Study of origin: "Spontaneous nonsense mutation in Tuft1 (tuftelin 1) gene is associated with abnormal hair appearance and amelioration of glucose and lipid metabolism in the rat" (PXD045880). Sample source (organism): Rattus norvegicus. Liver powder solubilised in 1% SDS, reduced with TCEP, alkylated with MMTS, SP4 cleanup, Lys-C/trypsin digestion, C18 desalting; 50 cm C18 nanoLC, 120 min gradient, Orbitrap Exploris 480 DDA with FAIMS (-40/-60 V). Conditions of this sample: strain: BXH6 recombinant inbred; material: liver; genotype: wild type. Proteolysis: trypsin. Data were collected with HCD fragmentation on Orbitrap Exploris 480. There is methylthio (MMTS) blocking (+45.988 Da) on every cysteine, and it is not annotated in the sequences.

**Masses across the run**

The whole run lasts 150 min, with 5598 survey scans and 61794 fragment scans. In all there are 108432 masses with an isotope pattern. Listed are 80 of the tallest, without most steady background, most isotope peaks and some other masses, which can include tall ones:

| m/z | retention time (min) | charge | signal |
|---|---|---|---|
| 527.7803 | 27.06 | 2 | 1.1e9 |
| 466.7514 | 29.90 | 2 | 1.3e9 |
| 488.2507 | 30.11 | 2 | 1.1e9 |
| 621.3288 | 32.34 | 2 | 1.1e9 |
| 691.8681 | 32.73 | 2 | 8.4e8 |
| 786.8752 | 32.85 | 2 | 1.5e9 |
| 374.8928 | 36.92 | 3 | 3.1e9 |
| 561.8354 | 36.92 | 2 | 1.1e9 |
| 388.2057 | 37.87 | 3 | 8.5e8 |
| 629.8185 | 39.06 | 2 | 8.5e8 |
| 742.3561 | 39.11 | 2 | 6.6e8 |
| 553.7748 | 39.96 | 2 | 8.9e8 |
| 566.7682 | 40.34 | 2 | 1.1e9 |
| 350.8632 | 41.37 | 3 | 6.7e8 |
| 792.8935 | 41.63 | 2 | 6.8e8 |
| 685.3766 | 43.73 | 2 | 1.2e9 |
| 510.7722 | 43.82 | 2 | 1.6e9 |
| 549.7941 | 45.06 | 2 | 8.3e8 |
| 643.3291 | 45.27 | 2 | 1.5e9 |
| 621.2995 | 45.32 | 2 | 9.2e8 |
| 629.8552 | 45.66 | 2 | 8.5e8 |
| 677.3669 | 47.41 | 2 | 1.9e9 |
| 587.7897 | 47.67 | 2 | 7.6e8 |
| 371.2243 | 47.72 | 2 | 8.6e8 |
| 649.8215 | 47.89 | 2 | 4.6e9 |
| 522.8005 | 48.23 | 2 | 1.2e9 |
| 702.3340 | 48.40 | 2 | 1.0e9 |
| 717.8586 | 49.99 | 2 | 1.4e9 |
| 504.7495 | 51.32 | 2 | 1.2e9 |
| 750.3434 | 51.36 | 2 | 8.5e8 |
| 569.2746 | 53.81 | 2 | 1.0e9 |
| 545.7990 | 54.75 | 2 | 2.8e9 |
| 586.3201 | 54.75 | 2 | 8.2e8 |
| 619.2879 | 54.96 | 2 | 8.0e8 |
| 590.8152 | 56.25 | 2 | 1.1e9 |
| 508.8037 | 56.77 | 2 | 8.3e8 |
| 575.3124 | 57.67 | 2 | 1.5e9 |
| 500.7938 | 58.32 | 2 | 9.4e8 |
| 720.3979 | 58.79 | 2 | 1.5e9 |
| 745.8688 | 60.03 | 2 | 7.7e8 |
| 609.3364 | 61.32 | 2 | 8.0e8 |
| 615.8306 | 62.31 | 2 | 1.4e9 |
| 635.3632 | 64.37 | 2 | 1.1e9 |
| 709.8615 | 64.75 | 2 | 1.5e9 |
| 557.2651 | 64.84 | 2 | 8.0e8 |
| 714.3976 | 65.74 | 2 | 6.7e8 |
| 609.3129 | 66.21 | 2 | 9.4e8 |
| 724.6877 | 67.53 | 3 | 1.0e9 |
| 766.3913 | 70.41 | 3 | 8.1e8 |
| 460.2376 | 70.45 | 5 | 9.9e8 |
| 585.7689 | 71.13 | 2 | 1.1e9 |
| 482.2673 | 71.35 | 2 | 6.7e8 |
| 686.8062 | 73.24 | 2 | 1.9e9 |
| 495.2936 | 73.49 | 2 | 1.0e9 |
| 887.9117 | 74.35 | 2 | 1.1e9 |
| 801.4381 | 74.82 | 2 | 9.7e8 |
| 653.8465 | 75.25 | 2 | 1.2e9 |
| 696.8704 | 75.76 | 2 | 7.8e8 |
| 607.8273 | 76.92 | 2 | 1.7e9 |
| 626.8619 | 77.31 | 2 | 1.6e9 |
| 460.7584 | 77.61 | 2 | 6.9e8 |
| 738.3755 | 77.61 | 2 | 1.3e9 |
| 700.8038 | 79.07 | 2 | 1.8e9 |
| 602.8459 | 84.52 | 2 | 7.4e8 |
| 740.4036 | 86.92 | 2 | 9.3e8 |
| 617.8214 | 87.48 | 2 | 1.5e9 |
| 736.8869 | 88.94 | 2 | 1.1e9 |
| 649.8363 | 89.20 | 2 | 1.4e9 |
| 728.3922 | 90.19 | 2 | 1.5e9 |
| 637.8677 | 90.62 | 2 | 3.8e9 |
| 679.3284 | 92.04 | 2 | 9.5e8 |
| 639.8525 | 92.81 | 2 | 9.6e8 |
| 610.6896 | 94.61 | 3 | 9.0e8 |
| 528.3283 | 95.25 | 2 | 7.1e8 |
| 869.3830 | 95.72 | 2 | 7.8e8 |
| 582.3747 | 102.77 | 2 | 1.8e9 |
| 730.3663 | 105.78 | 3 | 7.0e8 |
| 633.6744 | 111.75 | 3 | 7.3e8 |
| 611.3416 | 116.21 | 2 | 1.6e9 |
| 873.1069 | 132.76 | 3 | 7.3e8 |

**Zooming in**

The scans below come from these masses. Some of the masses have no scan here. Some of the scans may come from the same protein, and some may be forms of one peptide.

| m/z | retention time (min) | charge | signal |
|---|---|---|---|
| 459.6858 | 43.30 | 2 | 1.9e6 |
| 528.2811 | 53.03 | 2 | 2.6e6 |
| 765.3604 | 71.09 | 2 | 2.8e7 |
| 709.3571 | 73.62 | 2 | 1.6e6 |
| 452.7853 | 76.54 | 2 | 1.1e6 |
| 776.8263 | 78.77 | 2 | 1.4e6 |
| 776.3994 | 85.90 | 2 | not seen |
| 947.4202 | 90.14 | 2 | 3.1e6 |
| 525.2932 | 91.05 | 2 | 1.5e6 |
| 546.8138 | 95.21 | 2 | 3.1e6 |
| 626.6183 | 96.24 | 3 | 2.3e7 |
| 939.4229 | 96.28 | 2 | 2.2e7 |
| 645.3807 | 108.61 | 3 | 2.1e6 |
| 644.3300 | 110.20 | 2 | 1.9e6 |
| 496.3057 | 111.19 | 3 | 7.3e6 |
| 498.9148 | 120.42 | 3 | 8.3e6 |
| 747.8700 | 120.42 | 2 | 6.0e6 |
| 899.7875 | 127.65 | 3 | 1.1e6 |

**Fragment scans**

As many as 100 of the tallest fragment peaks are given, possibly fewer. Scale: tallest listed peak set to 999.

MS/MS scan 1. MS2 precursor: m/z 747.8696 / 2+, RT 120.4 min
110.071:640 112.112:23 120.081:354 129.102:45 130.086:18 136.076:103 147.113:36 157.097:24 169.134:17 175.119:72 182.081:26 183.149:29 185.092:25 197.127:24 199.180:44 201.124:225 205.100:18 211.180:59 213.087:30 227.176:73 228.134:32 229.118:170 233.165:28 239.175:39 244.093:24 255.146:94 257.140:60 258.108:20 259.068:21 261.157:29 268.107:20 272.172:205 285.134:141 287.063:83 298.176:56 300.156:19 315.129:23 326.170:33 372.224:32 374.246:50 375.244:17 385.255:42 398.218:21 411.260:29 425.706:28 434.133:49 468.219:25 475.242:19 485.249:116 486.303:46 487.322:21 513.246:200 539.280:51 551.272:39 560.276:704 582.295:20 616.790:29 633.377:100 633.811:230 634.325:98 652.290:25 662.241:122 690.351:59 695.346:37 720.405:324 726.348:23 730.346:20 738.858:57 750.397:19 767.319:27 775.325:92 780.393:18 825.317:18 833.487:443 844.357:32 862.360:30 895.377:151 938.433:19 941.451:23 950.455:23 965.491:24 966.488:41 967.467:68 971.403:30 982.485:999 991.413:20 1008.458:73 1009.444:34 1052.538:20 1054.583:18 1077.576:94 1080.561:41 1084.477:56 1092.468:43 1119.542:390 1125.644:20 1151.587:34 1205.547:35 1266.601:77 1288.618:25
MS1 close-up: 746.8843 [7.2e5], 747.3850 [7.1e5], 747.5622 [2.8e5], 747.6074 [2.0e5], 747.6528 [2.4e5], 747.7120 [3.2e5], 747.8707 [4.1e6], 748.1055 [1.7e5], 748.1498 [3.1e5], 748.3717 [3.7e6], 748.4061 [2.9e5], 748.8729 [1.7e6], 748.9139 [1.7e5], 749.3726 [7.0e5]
Peak identities:
mz,ion
175.119,y1 +R
272.172,y2 +P
385.255,y3 +I
486.303,y4 +T
633.377,y5 +F
720.405,y6 +S
833.487,y7 +L
982.485,y8 +C
1119.542,y9 +H
560.276,y9 2+
1266.601,y10 +F
633.811,y10 2+
690.351,y11 2+ +L
229.118,b2 +DL
513.246,b4 +FH
662.241,b5 +C
775.325,b6 +L
862.360,b7 +S
255.146,y2-NH3
551.272,y9-H2O 2+
844.357,b7-H2O
991.413,b8-H2O
1092.468,b9-H2O
1205.547,b10-H2O
201.124,a2
485.249,a4
738.858,precursor-H2O 2+
257.140,internal FH-CO
259.068,internal HC-CO
285.134,internal FH
287.063,internal HC
398.218,internal LFH
434.133,internal FHC
110.071,imm(H)
120.081,imm(F)
Proposed peptides: {"DLFHCLSFTIPR": "99%"}
Looks chimeric with: LLFLLGADGGCITR (2+), giving b2 227.176, b3 374.246, y6 652.290, y7 767.319, y9 895.377, y10 1008.458

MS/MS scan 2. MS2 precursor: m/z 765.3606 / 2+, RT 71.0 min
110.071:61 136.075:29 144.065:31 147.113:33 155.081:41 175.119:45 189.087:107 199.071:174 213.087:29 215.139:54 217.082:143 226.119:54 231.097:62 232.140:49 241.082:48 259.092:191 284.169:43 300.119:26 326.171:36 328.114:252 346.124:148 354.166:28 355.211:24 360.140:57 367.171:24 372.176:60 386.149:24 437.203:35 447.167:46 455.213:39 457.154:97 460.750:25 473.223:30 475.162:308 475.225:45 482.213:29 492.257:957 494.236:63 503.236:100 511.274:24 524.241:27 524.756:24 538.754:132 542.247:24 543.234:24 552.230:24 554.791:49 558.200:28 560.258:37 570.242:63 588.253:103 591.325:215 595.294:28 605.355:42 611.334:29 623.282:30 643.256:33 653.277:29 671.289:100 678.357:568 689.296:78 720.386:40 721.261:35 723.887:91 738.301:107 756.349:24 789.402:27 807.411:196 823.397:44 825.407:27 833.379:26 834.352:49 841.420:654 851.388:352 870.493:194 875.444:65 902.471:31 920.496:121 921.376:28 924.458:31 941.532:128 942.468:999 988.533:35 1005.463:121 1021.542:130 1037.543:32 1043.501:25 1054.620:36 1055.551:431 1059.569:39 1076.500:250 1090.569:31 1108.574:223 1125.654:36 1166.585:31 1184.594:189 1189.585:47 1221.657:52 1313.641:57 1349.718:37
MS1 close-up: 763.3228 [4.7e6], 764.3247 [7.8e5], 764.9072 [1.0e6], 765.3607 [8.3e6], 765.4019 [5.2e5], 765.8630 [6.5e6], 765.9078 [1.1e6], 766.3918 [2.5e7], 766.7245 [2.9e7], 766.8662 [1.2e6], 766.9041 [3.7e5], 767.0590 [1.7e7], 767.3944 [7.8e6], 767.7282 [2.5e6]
Peak identities:
mz,ion
175.119,y1 +R
232.140,y2 +G
492.257,y4 +PY
591.325,y5 +V
678.357,y6 +S
841.420,y7 +Y
942.468,y8 +T
1055.551,y9 +L
1184.594,y10 +E
1313.641,y11 +E
217.082,b2 +DT
346.124,b3 +E
475.162,b4 +E
588.253,b5 +L
689.296,b6 +T
475.225,y4-NH3
924.458,y8-H2O
1037.543,y9-H2O
1166.585,y10-H2O
199.071,b2-H2O
328.114,b3-H2O
457.154,b4-H2O
570.242,b5-H2O
671.289,b6-H2O
834.352,b7-H2O
921.376,b8-H2O
189.087,a2
560.258,a5
756.349,precursor-H2O 2+
213.087,internal TE-H2O
215.139,internal LT
231.097,internal TE
241.082,internal EE-H2O
259.092,internal EE
354.166,internal EEL-H2O
360.140,internal TEE
372.176,internal EEL
473.223,internal TEEL
136.075,imm(Y)
Proposed peptides: {"DTEELTYSVPYGR": "99%"}

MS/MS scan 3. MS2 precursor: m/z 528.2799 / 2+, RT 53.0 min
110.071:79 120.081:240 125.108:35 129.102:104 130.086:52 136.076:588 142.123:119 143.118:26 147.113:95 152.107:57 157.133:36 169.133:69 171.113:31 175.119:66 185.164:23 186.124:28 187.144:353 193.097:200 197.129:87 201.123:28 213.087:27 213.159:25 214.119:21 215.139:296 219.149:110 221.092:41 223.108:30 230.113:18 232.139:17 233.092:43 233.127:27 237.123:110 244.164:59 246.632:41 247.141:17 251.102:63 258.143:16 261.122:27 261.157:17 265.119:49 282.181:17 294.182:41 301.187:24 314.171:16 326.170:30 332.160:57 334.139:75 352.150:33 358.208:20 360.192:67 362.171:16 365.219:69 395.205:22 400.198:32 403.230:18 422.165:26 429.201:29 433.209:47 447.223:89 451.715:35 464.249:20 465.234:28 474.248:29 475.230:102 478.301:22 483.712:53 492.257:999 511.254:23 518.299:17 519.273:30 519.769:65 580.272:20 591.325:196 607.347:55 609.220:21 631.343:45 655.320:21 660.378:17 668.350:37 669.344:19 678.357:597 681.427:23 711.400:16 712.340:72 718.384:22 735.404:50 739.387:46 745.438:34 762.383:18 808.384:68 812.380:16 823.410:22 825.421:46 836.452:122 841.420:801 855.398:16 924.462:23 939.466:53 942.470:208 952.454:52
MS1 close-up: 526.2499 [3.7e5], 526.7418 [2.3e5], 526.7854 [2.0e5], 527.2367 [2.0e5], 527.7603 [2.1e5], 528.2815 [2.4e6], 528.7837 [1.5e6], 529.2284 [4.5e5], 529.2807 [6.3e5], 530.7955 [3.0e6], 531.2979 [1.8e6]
Relative to scan 2, the neutral mass is about 474.16 Da lighter. Recurring here: scan 2's y1, y2, y4, y5, y6, y7 and y8. Shifted by that mass: that scan's b6 to 215.139 (b2 here).
Peak identities:
mz,ion
175.119,y1 +R
232.139,y2 +G
395.205,y3 +Y
492.257,y4 +P
246.632,y4 2+
591.325,y5 +V
678.357,y6 +S
841.420,y7 +Y
942.470,y8 +T
215.139,b2 +LT
465.234,b4 +YS
474.248,y4-H2O
475.230,y4-NH3
823.410,y7-H2O
924.462,y8-H2O
197.129,b2-H2O
360.192,b3-H2O
447.223,b4-H2O
187.144,a2
519.273,precursor-H2O 2+
519.769,precursor-NH3 2+
193.097,internal YG-CO
221.092,internal YG
223.108,internal YS-CO
233.092,internal YS-H2O
233.127,internal PY-CO
237.123,internal TY-CO
251.102,internal YS
261.122,internal PY
265.119,internal TY
334.139,internal TYS-H2O
352.150,internal TYS
136.076,imm(Y)
Proposed peptides: {"LTYSVPYGR": "99%"}

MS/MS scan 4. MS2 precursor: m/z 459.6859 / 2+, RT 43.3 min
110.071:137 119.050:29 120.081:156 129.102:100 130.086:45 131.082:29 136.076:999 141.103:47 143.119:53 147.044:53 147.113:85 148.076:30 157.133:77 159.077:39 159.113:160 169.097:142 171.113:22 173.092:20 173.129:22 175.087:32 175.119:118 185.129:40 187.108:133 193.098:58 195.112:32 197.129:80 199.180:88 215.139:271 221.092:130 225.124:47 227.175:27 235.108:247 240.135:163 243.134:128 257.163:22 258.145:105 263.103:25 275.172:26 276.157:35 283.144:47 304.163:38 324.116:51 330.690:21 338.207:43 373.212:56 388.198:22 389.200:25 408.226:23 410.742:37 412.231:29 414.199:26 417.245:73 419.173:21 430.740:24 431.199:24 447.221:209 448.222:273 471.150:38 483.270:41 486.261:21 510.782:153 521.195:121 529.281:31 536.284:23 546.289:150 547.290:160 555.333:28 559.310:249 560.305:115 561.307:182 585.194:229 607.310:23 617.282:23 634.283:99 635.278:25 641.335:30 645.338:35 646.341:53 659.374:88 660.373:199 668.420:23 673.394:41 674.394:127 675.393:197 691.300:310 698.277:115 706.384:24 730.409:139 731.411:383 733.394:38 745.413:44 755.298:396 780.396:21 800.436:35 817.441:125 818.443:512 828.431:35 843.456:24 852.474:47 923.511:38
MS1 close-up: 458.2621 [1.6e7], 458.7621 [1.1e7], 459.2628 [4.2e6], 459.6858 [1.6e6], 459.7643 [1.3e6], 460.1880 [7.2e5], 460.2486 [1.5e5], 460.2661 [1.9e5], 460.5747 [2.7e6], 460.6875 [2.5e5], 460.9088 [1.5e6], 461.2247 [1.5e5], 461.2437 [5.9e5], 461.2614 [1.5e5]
Peak identities:
mz,ion
175.119,y1 +R
324.116,y2 +C
471.150,y3 +M[Oxidation]
585.194,y4 +N
698.277,y5 +L
755.298,y6 +G
221.092,b2 +YG
448.222,b4 +LN
521.195,y4-CH4SO
634.283,y5-CH4SO
691.300,y6-CH4SO
193.098,a2
136.076,imm(Y)
Proposed peptides: {"YGLNM[Oxidation]CR": "99%"}

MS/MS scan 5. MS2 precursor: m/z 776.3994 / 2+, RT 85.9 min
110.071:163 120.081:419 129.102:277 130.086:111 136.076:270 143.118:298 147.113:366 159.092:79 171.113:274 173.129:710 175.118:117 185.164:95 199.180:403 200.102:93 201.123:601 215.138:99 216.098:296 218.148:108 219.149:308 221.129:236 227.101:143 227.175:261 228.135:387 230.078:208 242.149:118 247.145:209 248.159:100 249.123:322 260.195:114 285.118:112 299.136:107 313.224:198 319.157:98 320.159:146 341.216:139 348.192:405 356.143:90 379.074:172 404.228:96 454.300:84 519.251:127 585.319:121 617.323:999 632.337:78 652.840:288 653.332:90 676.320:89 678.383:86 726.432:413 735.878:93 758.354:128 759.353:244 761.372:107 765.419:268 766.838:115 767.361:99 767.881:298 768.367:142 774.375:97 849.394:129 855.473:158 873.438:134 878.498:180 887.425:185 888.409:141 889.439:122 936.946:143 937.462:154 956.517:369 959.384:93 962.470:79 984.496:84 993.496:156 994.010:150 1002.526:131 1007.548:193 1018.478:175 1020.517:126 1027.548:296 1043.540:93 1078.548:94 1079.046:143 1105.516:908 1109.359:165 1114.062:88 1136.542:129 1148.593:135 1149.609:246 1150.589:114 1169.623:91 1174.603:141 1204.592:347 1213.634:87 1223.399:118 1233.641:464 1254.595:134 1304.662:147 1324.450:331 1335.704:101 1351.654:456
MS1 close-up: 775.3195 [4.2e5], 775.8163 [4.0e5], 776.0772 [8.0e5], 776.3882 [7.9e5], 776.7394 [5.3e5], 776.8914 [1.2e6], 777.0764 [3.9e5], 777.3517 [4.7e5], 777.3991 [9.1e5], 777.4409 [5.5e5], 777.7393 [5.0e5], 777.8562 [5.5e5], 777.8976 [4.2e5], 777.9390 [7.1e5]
Peak identities:
mz,ion
147.113,y1 +K
218.148,y2 +A
404.228,y3 +W
519.251,y4 +D
632.337,y5 +L
761.372,y6 +E
889.439,y7 +Q
1018.478,y8 +E
1105.516,y9 +S
1204.592,y10 +V
1351.654,y11 +F
676.320,y11 2+
201.123,b2 +TV
348.192,b3 +F
129.102,y1-H2O
130.086,y1-NH3
774.375,b7-NH3
173.129,a2
767.881,precursor-NH3 2+
120.081,imm(F)
159.092,imm(W)
Proposed peptides: {"TVFVSEQELDWAK": "90%"}

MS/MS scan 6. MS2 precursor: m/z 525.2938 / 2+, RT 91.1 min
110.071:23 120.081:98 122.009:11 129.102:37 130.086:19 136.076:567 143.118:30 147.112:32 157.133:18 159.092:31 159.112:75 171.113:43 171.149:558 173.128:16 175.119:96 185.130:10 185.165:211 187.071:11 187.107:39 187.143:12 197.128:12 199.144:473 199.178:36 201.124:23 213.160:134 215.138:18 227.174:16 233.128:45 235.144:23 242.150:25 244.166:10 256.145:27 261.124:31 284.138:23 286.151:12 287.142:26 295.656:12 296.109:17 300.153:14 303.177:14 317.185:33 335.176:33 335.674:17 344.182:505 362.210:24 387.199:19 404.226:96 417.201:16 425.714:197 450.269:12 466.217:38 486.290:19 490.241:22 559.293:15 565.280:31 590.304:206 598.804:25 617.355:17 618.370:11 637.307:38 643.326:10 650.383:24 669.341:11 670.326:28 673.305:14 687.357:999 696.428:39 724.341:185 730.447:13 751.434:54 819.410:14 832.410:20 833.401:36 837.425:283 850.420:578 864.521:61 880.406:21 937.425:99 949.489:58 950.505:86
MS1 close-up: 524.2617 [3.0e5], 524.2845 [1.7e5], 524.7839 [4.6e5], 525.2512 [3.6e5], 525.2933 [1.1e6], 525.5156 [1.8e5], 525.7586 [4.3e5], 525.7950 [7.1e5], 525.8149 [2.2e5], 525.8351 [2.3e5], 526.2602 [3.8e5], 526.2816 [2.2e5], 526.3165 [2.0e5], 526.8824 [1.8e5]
Peak identities:
mz,ion
175.119,y1 +R
490.241,y3 +WE
637.307,y4 +F
724.341,y5 +S
837.425,y6 +L
950.505,y7 +L
213.160,b2 +VL
286.151,y2-H2O
819.410,y6-H2O
185.165,a2
120.081,imm(F)
159.092,imm(W)
Proposed peptides: {"VLLSFWER": "99%"}
Looks chimeric with: LGEWVGLCK (2+), giving y1 147.112, b2 171.113, y2 296.109, b3 300.153, y4 466.217, y5 565.280, y7 880.406, y8 937.425

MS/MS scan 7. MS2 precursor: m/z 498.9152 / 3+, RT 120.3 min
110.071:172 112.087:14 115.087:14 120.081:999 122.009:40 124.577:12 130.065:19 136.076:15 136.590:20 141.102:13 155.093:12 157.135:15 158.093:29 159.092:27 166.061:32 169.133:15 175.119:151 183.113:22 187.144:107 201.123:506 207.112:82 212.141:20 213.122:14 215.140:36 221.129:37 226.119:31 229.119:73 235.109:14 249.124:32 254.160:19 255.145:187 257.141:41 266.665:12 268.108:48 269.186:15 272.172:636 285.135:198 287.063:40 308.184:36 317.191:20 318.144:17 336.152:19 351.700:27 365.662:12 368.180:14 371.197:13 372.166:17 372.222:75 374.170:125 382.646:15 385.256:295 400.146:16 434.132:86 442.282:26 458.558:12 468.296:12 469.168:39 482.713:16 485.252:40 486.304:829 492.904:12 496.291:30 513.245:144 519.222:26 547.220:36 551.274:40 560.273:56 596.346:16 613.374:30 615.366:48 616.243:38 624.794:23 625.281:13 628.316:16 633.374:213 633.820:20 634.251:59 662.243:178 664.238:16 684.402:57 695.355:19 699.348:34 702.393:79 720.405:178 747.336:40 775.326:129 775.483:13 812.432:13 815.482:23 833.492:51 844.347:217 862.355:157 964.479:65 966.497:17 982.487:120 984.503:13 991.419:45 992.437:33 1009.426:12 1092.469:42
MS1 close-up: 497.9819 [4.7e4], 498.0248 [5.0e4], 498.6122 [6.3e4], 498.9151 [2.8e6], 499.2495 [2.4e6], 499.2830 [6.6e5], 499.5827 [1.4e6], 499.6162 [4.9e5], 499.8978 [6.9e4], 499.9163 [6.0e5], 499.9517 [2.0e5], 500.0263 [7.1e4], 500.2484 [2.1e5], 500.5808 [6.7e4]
The same neutral mass as scan 1, in a different charge state and at about the same time. Shared peaks include that scan's y2, y3, y4, y5, y6, y7, y8 and y9 2+.
Peak identities:
mz,ion
175.119,y1 +R
272.172,y2 +P
136.590,y2 2+
385.256,y3 +I
486.304,y4 +T
633.374,y5 +F
317.191,y5 2+
720.405,y6 +S
833.492,y7 +L
982.487,y8 +C
560.273,y9 2+ +H
229.119,b2 +DL
513.245,b4 +FH
662.243,b5 +C
775.326,b6 +L
862.355,b7 +S
1009.426,b8 +F
158.093,y1-NH3
254.160,y2-H2O
255.145,y2-NH3
468.296,y4-H2O
615.366,y5-H2O
308.184,y5-H2O 2+
702.393,y6-H2O
351.700,y6-H2O 2+
815.482,y7-H2O
964.479,y8-H2O
551.274,y9-H2O 2+
844.347,b7-H2O
991.419,b8-H2O
1092.469,b9-H2O
201.123,a2
485.252,a4
634.251,a5
747.336,a6
492.904,precursor-H2O 3+
187.144,internal TI-CO
207.112,internal SF-CO
215.140,internal TI
221.129,internal FT-CO
235.109,internal SF
249.124,internal FT
257.141,internal FH-CO
285.135,internal FH
287.063,internal HC
400.146,internal HCL
434.132,internal FHC
547.220,internal LFHC
110.071,imm(H)
112.087,imm(R-NH3)
120.081,imm(F)
Proposed peptides: {"DLFHCLSFTIPR": "99%"}

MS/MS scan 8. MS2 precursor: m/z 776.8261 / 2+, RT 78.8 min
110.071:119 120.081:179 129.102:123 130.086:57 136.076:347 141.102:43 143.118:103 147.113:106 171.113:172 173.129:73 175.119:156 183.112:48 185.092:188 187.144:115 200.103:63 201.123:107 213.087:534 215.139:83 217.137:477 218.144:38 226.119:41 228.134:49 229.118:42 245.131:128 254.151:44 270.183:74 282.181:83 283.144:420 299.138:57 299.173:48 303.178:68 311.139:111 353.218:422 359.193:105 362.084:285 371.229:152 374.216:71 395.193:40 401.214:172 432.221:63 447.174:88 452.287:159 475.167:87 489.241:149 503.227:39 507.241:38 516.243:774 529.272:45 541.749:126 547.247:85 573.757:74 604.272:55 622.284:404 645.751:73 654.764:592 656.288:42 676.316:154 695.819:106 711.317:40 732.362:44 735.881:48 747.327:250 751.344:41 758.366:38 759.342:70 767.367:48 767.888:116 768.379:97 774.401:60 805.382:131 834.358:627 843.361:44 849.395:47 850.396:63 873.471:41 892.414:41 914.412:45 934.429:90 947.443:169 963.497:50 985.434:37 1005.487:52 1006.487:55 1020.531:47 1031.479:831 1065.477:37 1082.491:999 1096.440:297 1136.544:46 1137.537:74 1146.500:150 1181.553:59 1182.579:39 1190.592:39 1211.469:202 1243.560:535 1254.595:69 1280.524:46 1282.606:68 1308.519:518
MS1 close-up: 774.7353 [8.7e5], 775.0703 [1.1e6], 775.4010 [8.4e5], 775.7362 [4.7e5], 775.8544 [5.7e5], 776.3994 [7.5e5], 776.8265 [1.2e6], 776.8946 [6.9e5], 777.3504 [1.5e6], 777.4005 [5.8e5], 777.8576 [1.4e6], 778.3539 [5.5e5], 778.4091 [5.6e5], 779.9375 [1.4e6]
Peak identities:
mz,ion
175.119,y1 +R
303.178,y2 +Q
432.221,y3 +E
547.247,y4 +D
747.327,y6 +AE
834.358,y7 +S
947.443,y8 +L
1096.440,y9 +C
1211.469,y10 +D
1308.519,y11 +P
654.764,y11 2+
245.131,b2 +ML
217.137,a2
362.084,internal PDC
475.167,internal LPDC
Proposed peptides: {"MLPDCLSAEDEQR": "99%"}

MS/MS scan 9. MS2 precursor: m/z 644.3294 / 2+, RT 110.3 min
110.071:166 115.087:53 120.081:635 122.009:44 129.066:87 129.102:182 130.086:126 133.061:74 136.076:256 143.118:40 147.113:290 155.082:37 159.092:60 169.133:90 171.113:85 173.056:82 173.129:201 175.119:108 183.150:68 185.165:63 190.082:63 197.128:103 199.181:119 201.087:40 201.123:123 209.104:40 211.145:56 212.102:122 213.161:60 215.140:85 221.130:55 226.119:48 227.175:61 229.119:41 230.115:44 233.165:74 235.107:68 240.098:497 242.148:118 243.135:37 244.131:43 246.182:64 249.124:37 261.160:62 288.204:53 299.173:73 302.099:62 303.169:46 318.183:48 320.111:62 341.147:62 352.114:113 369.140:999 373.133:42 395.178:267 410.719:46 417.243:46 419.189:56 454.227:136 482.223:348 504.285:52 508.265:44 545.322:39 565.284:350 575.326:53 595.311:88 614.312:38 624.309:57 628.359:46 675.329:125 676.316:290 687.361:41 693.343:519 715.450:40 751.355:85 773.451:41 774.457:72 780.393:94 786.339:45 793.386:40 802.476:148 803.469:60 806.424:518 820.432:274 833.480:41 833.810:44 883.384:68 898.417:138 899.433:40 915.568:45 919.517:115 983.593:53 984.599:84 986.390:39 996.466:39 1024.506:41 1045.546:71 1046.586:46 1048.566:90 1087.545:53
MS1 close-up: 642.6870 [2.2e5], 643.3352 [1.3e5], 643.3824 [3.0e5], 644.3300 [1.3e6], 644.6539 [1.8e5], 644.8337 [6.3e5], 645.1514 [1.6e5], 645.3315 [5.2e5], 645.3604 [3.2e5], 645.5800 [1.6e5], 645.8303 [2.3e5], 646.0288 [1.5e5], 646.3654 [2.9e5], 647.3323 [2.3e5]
Peak identities:
mz,ion
147.113,y1 +K
246.182,y2 +V
395.178,y3 +C
508.265,y4 +I
565.284,y5 +G
693.343,y6 +Q
806.424,y7 +I
919.517,y8 +L
1048.566,y9 +E
240.098,b2 +[Gln->pyro-Glu]-QQ
369.140,b3 +E
482.223,b4 +L
595.311,b5 +I
780.393,b7 +QG
129.102,y1-H2O
130.086,y1-NH3
676.316,y6-NH3
352.114,b3-NH3
212.102,a2
341.147,a3
454.227,a4
143.118,internal GI-CO
171.113,internal GI
199.181,internal LI-CO
215.140,internal EL-CO
227.175,internal LI
242.148,internal IQ
243.135,internal EL
299.173,internal IQG
320.111,internal GIC
Proposed peptides: {"[Gln->pyro-Glu]-QQELIQGICVK": "99%"}

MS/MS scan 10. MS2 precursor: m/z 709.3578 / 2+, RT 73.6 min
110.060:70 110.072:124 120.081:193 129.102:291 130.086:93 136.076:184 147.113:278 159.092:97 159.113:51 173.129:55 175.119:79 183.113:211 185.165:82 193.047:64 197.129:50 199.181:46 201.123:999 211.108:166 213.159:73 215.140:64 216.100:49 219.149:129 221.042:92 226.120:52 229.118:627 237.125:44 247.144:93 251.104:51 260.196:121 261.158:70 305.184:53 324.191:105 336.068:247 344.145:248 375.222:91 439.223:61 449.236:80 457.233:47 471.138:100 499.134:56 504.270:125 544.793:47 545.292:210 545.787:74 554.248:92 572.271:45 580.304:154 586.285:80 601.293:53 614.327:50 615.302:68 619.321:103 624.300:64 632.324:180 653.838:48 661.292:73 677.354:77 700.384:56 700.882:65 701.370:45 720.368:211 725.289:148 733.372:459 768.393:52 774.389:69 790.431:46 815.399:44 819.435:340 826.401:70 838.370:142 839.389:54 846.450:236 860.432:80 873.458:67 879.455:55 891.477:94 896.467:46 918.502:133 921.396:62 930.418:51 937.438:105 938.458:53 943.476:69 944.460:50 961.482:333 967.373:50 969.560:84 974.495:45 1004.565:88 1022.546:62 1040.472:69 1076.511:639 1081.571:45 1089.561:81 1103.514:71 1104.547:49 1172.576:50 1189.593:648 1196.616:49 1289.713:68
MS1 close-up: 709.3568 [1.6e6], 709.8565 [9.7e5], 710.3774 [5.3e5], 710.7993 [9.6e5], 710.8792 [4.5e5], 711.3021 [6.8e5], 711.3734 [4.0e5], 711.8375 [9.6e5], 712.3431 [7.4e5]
Peak identities:
mz,ion
147.113,y1 +K
260.196,y2 +L
375.222,y3 +D
504.270,y4 +E
632.324,y5 +Q
733.372,y6 +T
846.450,y7 +L
961.482,y8 +D
1076.511,y9 +D
1189.593,y10 +L
229.118,b2 +EV
457.233,b4 +LD
129.102,y1-H2O
130.086,y1-NH3
615.302,y5-NH3
943.476,y8-H2O
944.460,y8-NH3
1172.576,y10-NH3
211.108,b2-H2O
324.191,b3-H2O
439.223,b4-H2O
554.248,b5-H2O
201.123,a2
185.165,internal VL-CO
197.129,internal LT-H2O
213.159,internal VL
215.140,internal LT
344.145,internal LDD
Proposed peptides: {"EVLDDLTQEDLK": "99%"}
Looks chimeric with: CADYVVTGAWSAK (2+), giving b2 221.042, y3 305.184, b3 336.068, b4 499.134, y6 619.321, y7 720.368, y8 819.435, y9 918.502, y10 1081.571

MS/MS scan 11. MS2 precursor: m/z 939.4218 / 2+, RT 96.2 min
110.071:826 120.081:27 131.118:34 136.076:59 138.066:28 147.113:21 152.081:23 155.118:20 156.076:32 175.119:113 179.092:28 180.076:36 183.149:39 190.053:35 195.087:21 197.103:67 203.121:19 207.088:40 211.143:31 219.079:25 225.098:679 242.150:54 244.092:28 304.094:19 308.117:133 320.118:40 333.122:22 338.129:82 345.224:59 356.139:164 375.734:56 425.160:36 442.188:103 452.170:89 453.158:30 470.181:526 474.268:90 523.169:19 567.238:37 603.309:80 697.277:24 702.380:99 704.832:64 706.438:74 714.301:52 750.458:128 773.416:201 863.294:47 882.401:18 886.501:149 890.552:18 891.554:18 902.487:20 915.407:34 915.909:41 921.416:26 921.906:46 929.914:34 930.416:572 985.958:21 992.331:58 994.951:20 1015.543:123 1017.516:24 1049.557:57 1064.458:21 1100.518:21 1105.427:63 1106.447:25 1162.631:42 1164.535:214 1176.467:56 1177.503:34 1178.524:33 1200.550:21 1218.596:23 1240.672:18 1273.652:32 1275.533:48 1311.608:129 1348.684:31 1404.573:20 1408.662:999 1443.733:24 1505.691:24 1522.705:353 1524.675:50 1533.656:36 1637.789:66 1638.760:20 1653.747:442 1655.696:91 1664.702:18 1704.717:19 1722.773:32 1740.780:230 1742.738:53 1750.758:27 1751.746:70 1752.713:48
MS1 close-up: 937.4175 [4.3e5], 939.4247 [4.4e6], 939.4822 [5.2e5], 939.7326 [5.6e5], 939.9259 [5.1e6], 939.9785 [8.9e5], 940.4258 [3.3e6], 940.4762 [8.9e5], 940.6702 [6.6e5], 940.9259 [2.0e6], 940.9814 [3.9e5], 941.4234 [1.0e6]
Peak identities:
mz,ion
175.119,y1 +R
345.224,y3 +AV
474.268,y4 +E
603.309,y5 +E
702.380,y6 +V
773.416,y7 +A
886.501,y8 +I
1015.543,y9 +E
1164.535,y10 +C
1311.608,y11 +F
1408.662,y12 +P
704.832,y12 2+
1522.705,y13 +N
1653.747,y14 +M
1740.780,y15 +S
225.098,b2 +HS
356.139,b3 +M
470.181,b4 +N
567.238,b5 +P
714.301,b6 +F
863.294,b7 +C
1105.427,b9 +EI
1176.467,b10 +A
1275.533,b11 +V
1404.573,b12 +E
1722.773,y15-H2O
207.088,b2-H2O
338.129,b3-H2O
452.170,b4-H2O
453.158,b4-NH3
697.277,b6-NH3
197.103,a2
442.188,a4
930.416,precursor-H2O 2+
219.079,internal SM
333.122,internal SMN
523.169,internal PFCE
110.071,imm(H)
120.081,imm(F)
Proposed peptides: {"HSMNPFCEIAVEEAVR": "99%"}
Looks chimeric with: LQSSDGEIFEVDVEIAK (2+), giving y1 147.113, b2 242.150, y8 902.487, y9 1049.557, y10 1162.631, y15 1637.789

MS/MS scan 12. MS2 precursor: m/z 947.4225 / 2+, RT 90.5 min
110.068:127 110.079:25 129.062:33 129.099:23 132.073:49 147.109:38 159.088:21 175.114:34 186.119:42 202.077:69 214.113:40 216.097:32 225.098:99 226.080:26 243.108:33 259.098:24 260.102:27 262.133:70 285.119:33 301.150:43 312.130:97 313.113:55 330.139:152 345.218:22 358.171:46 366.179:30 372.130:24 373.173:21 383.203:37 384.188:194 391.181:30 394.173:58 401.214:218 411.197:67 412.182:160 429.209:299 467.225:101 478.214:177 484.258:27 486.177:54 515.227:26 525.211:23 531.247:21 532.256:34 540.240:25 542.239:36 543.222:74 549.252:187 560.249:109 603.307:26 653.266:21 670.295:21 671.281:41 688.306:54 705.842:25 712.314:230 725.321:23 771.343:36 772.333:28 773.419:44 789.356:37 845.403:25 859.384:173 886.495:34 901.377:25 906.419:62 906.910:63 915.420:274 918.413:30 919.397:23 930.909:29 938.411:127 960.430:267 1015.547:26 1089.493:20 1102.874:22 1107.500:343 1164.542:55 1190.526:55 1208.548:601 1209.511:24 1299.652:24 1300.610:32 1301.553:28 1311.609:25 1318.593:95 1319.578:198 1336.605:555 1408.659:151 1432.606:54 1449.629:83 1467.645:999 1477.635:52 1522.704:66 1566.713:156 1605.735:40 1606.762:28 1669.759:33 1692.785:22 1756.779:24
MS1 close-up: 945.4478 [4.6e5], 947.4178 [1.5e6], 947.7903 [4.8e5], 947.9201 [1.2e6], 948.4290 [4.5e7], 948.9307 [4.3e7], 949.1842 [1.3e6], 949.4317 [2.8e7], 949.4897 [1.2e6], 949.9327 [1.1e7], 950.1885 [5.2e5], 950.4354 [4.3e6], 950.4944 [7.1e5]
Compared with scan 11, this peptide measures about 16.00 Da heavier. Recurring here: that scan's y5, y7, y8, y9, y10, y11, y12 and y13. Moved by the same mass: that scan's b3 to 372.130, b4 to 486.177, y14 to 1669.759, y15 to 1756.779.
Peak identities:
mz,ion
603.307,y5
773.419,y7 +AV
886.495,y8 +I
1015.547,y9 +E
1164.542,y10 +C
1311.609,y11 +F
1408.659,y12 +P
1522.704,y13 +N
1669.759,y14 +M[Oxidation]
1756.779,y15 +S
225.098,b2 +HS
372.130,b3 +M[Oxidation]
486.177,b4 +N
1605.735,y14-CH4SO
915.420,precursor-CH4SO 2+
938.411,precursor-H2O 2+
110.068,imm(H)
Proposed peptides: {"HSM[Oxidation]NPFCEIAVEEAVR": "90%"}

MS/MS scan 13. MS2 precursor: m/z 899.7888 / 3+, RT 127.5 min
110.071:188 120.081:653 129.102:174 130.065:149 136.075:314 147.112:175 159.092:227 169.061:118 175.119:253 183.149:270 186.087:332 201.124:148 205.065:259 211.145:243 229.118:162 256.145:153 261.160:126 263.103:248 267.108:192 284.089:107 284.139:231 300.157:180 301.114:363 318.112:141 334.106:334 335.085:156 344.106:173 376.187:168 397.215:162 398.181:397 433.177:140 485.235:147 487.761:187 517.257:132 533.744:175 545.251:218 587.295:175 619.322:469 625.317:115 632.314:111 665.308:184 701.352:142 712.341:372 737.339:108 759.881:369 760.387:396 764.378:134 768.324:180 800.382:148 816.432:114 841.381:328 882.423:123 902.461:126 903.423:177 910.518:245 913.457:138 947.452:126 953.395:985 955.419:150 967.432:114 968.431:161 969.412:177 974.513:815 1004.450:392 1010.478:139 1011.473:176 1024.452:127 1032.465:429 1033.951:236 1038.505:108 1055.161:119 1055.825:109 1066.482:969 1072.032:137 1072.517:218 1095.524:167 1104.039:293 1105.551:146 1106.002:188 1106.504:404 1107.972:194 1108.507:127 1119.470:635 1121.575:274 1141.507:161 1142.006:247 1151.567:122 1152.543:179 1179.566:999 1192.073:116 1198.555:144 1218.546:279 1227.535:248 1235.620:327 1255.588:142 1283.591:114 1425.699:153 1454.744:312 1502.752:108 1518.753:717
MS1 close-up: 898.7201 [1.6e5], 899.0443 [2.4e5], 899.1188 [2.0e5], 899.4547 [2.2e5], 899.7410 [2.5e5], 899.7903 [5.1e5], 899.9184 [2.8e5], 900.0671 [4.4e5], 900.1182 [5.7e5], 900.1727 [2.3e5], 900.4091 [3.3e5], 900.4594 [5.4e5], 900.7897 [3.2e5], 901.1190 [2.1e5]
Peak identities:
mz,ion
147.112,y1 +K
665.308,y5
764.378,y6 +V
974.513,y8 +PL
487.761,y8 2+
1121.575,y9 +F
1235.620,y10 +N
1518.753,y12 +PW
759.881,y12 2+
816.432,y13 2+ +I
267.108,b2 +HE
619.322,b6
768.324,b7 +C
953.395,b9 +GQ
1066.482,b10 +I
533.744,b10 2+
1179.566,b11 +I
129.102,y1-H2O
910.518,y8-CH4SO
1151.567,a11
335.085,internal CGQ
398.181,internal PWN
545.251,internal PWNF
110.071,imm(H)
120.081,imm(F)
159.092,imm(W)
760.387,y12 2+ isotope
Proposed peptides: {"HEPVGVCGQIIPWNFPLVM[Oxidation]QGWK": "90%"}

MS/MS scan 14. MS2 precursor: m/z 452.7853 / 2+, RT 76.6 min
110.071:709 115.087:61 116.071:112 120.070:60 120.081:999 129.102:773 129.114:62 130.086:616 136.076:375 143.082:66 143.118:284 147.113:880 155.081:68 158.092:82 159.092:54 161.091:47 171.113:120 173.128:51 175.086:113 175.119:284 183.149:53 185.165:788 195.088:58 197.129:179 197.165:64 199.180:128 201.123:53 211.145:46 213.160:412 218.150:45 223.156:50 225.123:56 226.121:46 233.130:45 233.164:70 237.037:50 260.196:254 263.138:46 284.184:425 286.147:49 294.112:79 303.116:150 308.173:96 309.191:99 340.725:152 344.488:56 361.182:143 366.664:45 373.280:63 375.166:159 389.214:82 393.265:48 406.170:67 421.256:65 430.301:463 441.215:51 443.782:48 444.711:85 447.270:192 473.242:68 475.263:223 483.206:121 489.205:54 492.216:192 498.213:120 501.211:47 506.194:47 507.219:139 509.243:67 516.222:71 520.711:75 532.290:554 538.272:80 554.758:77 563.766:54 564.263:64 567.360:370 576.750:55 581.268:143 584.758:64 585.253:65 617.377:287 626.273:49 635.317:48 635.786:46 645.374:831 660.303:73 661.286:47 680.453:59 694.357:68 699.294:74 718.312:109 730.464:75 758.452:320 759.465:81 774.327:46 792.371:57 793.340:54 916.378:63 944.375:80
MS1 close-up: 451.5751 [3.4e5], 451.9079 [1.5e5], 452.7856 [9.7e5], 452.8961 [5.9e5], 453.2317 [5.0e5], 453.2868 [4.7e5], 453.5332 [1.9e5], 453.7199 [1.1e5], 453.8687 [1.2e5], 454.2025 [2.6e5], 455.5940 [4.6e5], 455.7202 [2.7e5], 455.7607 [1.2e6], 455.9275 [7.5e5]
Peak identities:
mz,ion
147.113,y1 +K
260.196,y2 +L
373.280,y3 +I
430.301,y4 +G
567.360,y5 +H
284.184,y5 2+
680.453,y6 +L
340.725,y6 2+
225.123,b2 +[Gln->pyro-Glu]-QL
475.263,b4 +LH
532.290,b5 +G
645.374,b6 +I
758.452,b7 +L
129.102,y1-H2O
130.086,y1-NH3
197.129,a2
447.270,a4
617.377,a6
730.464,a7
443.782,precursor-H2O 2+
308.173,internal LHG
421.256,internal LLHG
110.071,imm(H)
Proposed peptides: {"[Gln->pyro-Glu]-QLLHGILK": "99%"}

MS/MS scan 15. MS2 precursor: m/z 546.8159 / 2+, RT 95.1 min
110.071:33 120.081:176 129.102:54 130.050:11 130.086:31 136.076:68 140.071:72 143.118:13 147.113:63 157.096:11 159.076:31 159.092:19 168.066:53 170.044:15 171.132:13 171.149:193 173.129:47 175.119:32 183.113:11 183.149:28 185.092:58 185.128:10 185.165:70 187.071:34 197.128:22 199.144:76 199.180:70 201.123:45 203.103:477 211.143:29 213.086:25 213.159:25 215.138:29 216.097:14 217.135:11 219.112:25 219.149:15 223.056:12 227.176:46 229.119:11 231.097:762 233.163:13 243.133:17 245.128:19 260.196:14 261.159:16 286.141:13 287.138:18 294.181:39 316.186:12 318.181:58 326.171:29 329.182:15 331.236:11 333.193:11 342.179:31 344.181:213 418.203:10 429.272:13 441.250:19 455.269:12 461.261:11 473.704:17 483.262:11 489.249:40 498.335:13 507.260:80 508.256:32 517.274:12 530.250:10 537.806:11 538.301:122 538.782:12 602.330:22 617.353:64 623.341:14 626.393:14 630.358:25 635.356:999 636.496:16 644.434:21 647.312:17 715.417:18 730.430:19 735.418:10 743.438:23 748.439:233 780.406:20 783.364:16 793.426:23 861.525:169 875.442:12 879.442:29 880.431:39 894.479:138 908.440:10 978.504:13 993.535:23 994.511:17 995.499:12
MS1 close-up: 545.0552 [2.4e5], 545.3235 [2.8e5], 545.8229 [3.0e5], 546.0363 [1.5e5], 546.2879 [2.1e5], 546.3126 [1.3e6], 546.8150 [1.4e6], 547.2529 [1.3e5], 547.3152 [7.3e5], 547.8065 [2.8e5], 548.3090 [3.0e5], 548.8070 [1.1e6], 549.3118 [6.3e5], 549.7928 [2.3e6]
Peak identities:
mz,ion
147.113,y1 +K
260.196,y2 +L
331.236,y3 +A
644.434,y6 +SLL
793.426,y7 +C
894.479,y8 +T
199.144,b2 +VV
129.102,y1-H2O
130.086,y1-NH3
171.149,a2
537.806,precursor-H2O 2+
538.301,precursor-NH3 2+
Proposed peptides: {"VVTCSLLALK": "90%"}

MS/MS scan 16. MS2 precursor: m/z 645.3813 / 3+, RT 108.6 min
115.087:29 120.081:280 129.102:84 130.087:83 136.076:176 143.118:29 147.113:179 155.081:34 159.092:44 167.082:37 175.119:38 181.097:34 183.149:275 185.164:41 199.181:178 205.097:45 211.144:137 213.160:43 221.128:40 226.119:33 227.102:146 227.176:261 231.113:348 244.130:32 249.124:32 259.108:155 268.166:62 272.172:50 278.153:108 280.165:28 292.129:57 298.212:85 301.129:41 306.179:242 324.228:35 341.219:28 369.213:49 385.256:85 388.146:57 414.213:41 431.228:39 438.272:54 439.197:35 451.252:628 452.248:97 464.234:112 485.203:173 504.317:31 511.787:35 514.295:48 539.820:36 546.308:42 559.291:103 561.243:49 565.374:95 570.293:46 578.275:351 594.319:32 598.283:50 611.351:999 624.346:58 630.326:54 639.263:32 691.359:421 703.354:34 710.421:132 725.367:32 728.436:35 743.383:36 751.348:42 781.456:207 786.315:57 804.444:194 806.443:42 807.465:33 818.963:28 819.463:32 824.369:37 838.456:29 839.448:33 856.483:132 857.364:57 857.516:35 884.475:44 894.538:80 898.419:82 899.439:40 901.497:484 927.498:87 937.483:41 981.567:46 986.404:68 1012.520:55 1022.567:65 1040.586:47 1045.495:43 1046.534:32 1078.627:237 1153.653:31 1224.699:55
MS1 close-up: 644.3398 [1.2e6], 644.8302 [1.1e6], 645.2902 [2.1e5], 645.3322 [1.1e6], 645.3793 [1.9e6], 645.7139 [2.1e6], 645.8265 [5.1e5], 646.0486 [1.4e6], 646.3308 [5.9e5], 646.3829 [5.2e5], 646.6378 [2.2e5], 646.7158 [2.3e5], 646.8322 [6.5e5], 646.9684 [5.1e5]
Peak identities:
mz,ion
175.119,y1 +R
272.172,y2 +P
385.256,y3 +L
514.295,y4 +E
611.351,y5 +P
306.179,y5 2+
710.421,y6 +V
781.456,y7 +A
894.538,y8 +L
981.567,y9 +S
1078.627,y10 +P
539.820,y10 2+
818.963,y15 2+
546.308,y15 3+
227.176,b2 +LL
298.212,b3 +A
565.374,b6 +PGI
728.436,b7 +Y
856.483,b8 +Q
1040.586,b10 +PS
1153.653,b11 +L
1224.699,b12 +A
594.319,y5-NH3
1022.567,b10-H2O
199.181,a2
226.119,internal APG
268.166,internal PGI
369.213,internal PSLA
431.228,internal PGIY
559.291,internal PGIYQ
136.076,imm(Y)
819.463,y15 2+ isotope
Proposed peptides: {"LLAPGIYQPSLAVPELPR": "90%"}

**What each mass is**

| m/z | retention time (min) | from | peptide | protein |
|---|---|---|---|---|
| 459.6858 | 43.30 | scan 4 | YGLNM[Oxidation]CR | Rps29 |
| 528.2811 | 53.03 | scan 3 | LTYSVPYGR | Mug1 (or a close relative) |
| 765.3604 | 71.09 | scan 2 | DTEELTYSVPYGR | Mug1 (or a close relative) |
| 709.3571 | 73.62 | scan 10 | EVLDDLTQEDLK | Ltn1 |
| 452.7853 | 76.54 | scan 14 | [Gln->pyro-Glu]-QLLHGILK | Ltn1 |
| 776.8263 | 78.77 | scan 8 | MLPDCLSAEDEQR | Nudt8 |
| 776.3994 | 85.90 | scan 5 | TVFVSEQELDWAK | Sfxn2 |
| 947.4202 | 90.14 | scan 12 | HSM[Oxidation]NPFCEIAVEEAVR | Etfb |
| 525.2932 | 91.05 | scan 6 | VLLSFWER | Ltn1 |
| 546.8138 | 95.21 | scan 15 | VVTCSLLALK | Ltn1 |
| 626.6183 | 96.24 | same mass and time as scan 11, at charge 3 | HSMNPFCEIAVEEAVR | Etfb |
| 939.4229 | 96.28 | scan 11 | HSMNPFCEIAVEEAVR | Etfb |
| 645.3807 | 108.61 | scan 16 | LLAPGIYQPSLAVPELPR | Nudt8 |
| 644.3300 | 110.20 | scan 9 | [Gln->pyro-Glu]-QQELIQGICVK | Sfxn2 |
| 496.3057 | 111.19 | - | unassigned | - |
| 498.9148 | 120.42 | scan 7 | DLFHCLSFTIPR | Mug1 |
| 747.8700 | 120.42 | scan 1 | DLFHCLSFTIPR | Mug1 |
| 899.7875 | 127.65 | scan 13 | HEPVGVCGQIIPWNFPLVM[Oxidation]QGWK | Aldh1b1 |

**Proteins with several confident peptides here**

- Scans 1, 2, 3 and 7: 3 peptides of Murinoglobulin-1 (Mug1, Q03626). These scans cover residues 82-93 and 650-662 of its 1487 residues. 2 of the peptides could also come from a close relative.
- Scans 5 and 9: 2 peptides of Sidoreflexin (Sfxn2, A6JHN0). These scans cover residues 35-47 and 197-207 of its 322 residues.
- Scans 6, 10, 14 and 15: 4 peptides of E3 ubiquitin-protein ligase listerin (Ltn1, F1M9Q3). These scans cover residues 255-264, 517-524, 732-743 and 1216-1223 of its 1798 residues.
- Scans 8 and 16: 2 peptides of Nudix hydrolase 8 (Nudt8, A0ABK0LSJ3). These scans cover residues 1-13 and 222-239 of its 240 residues.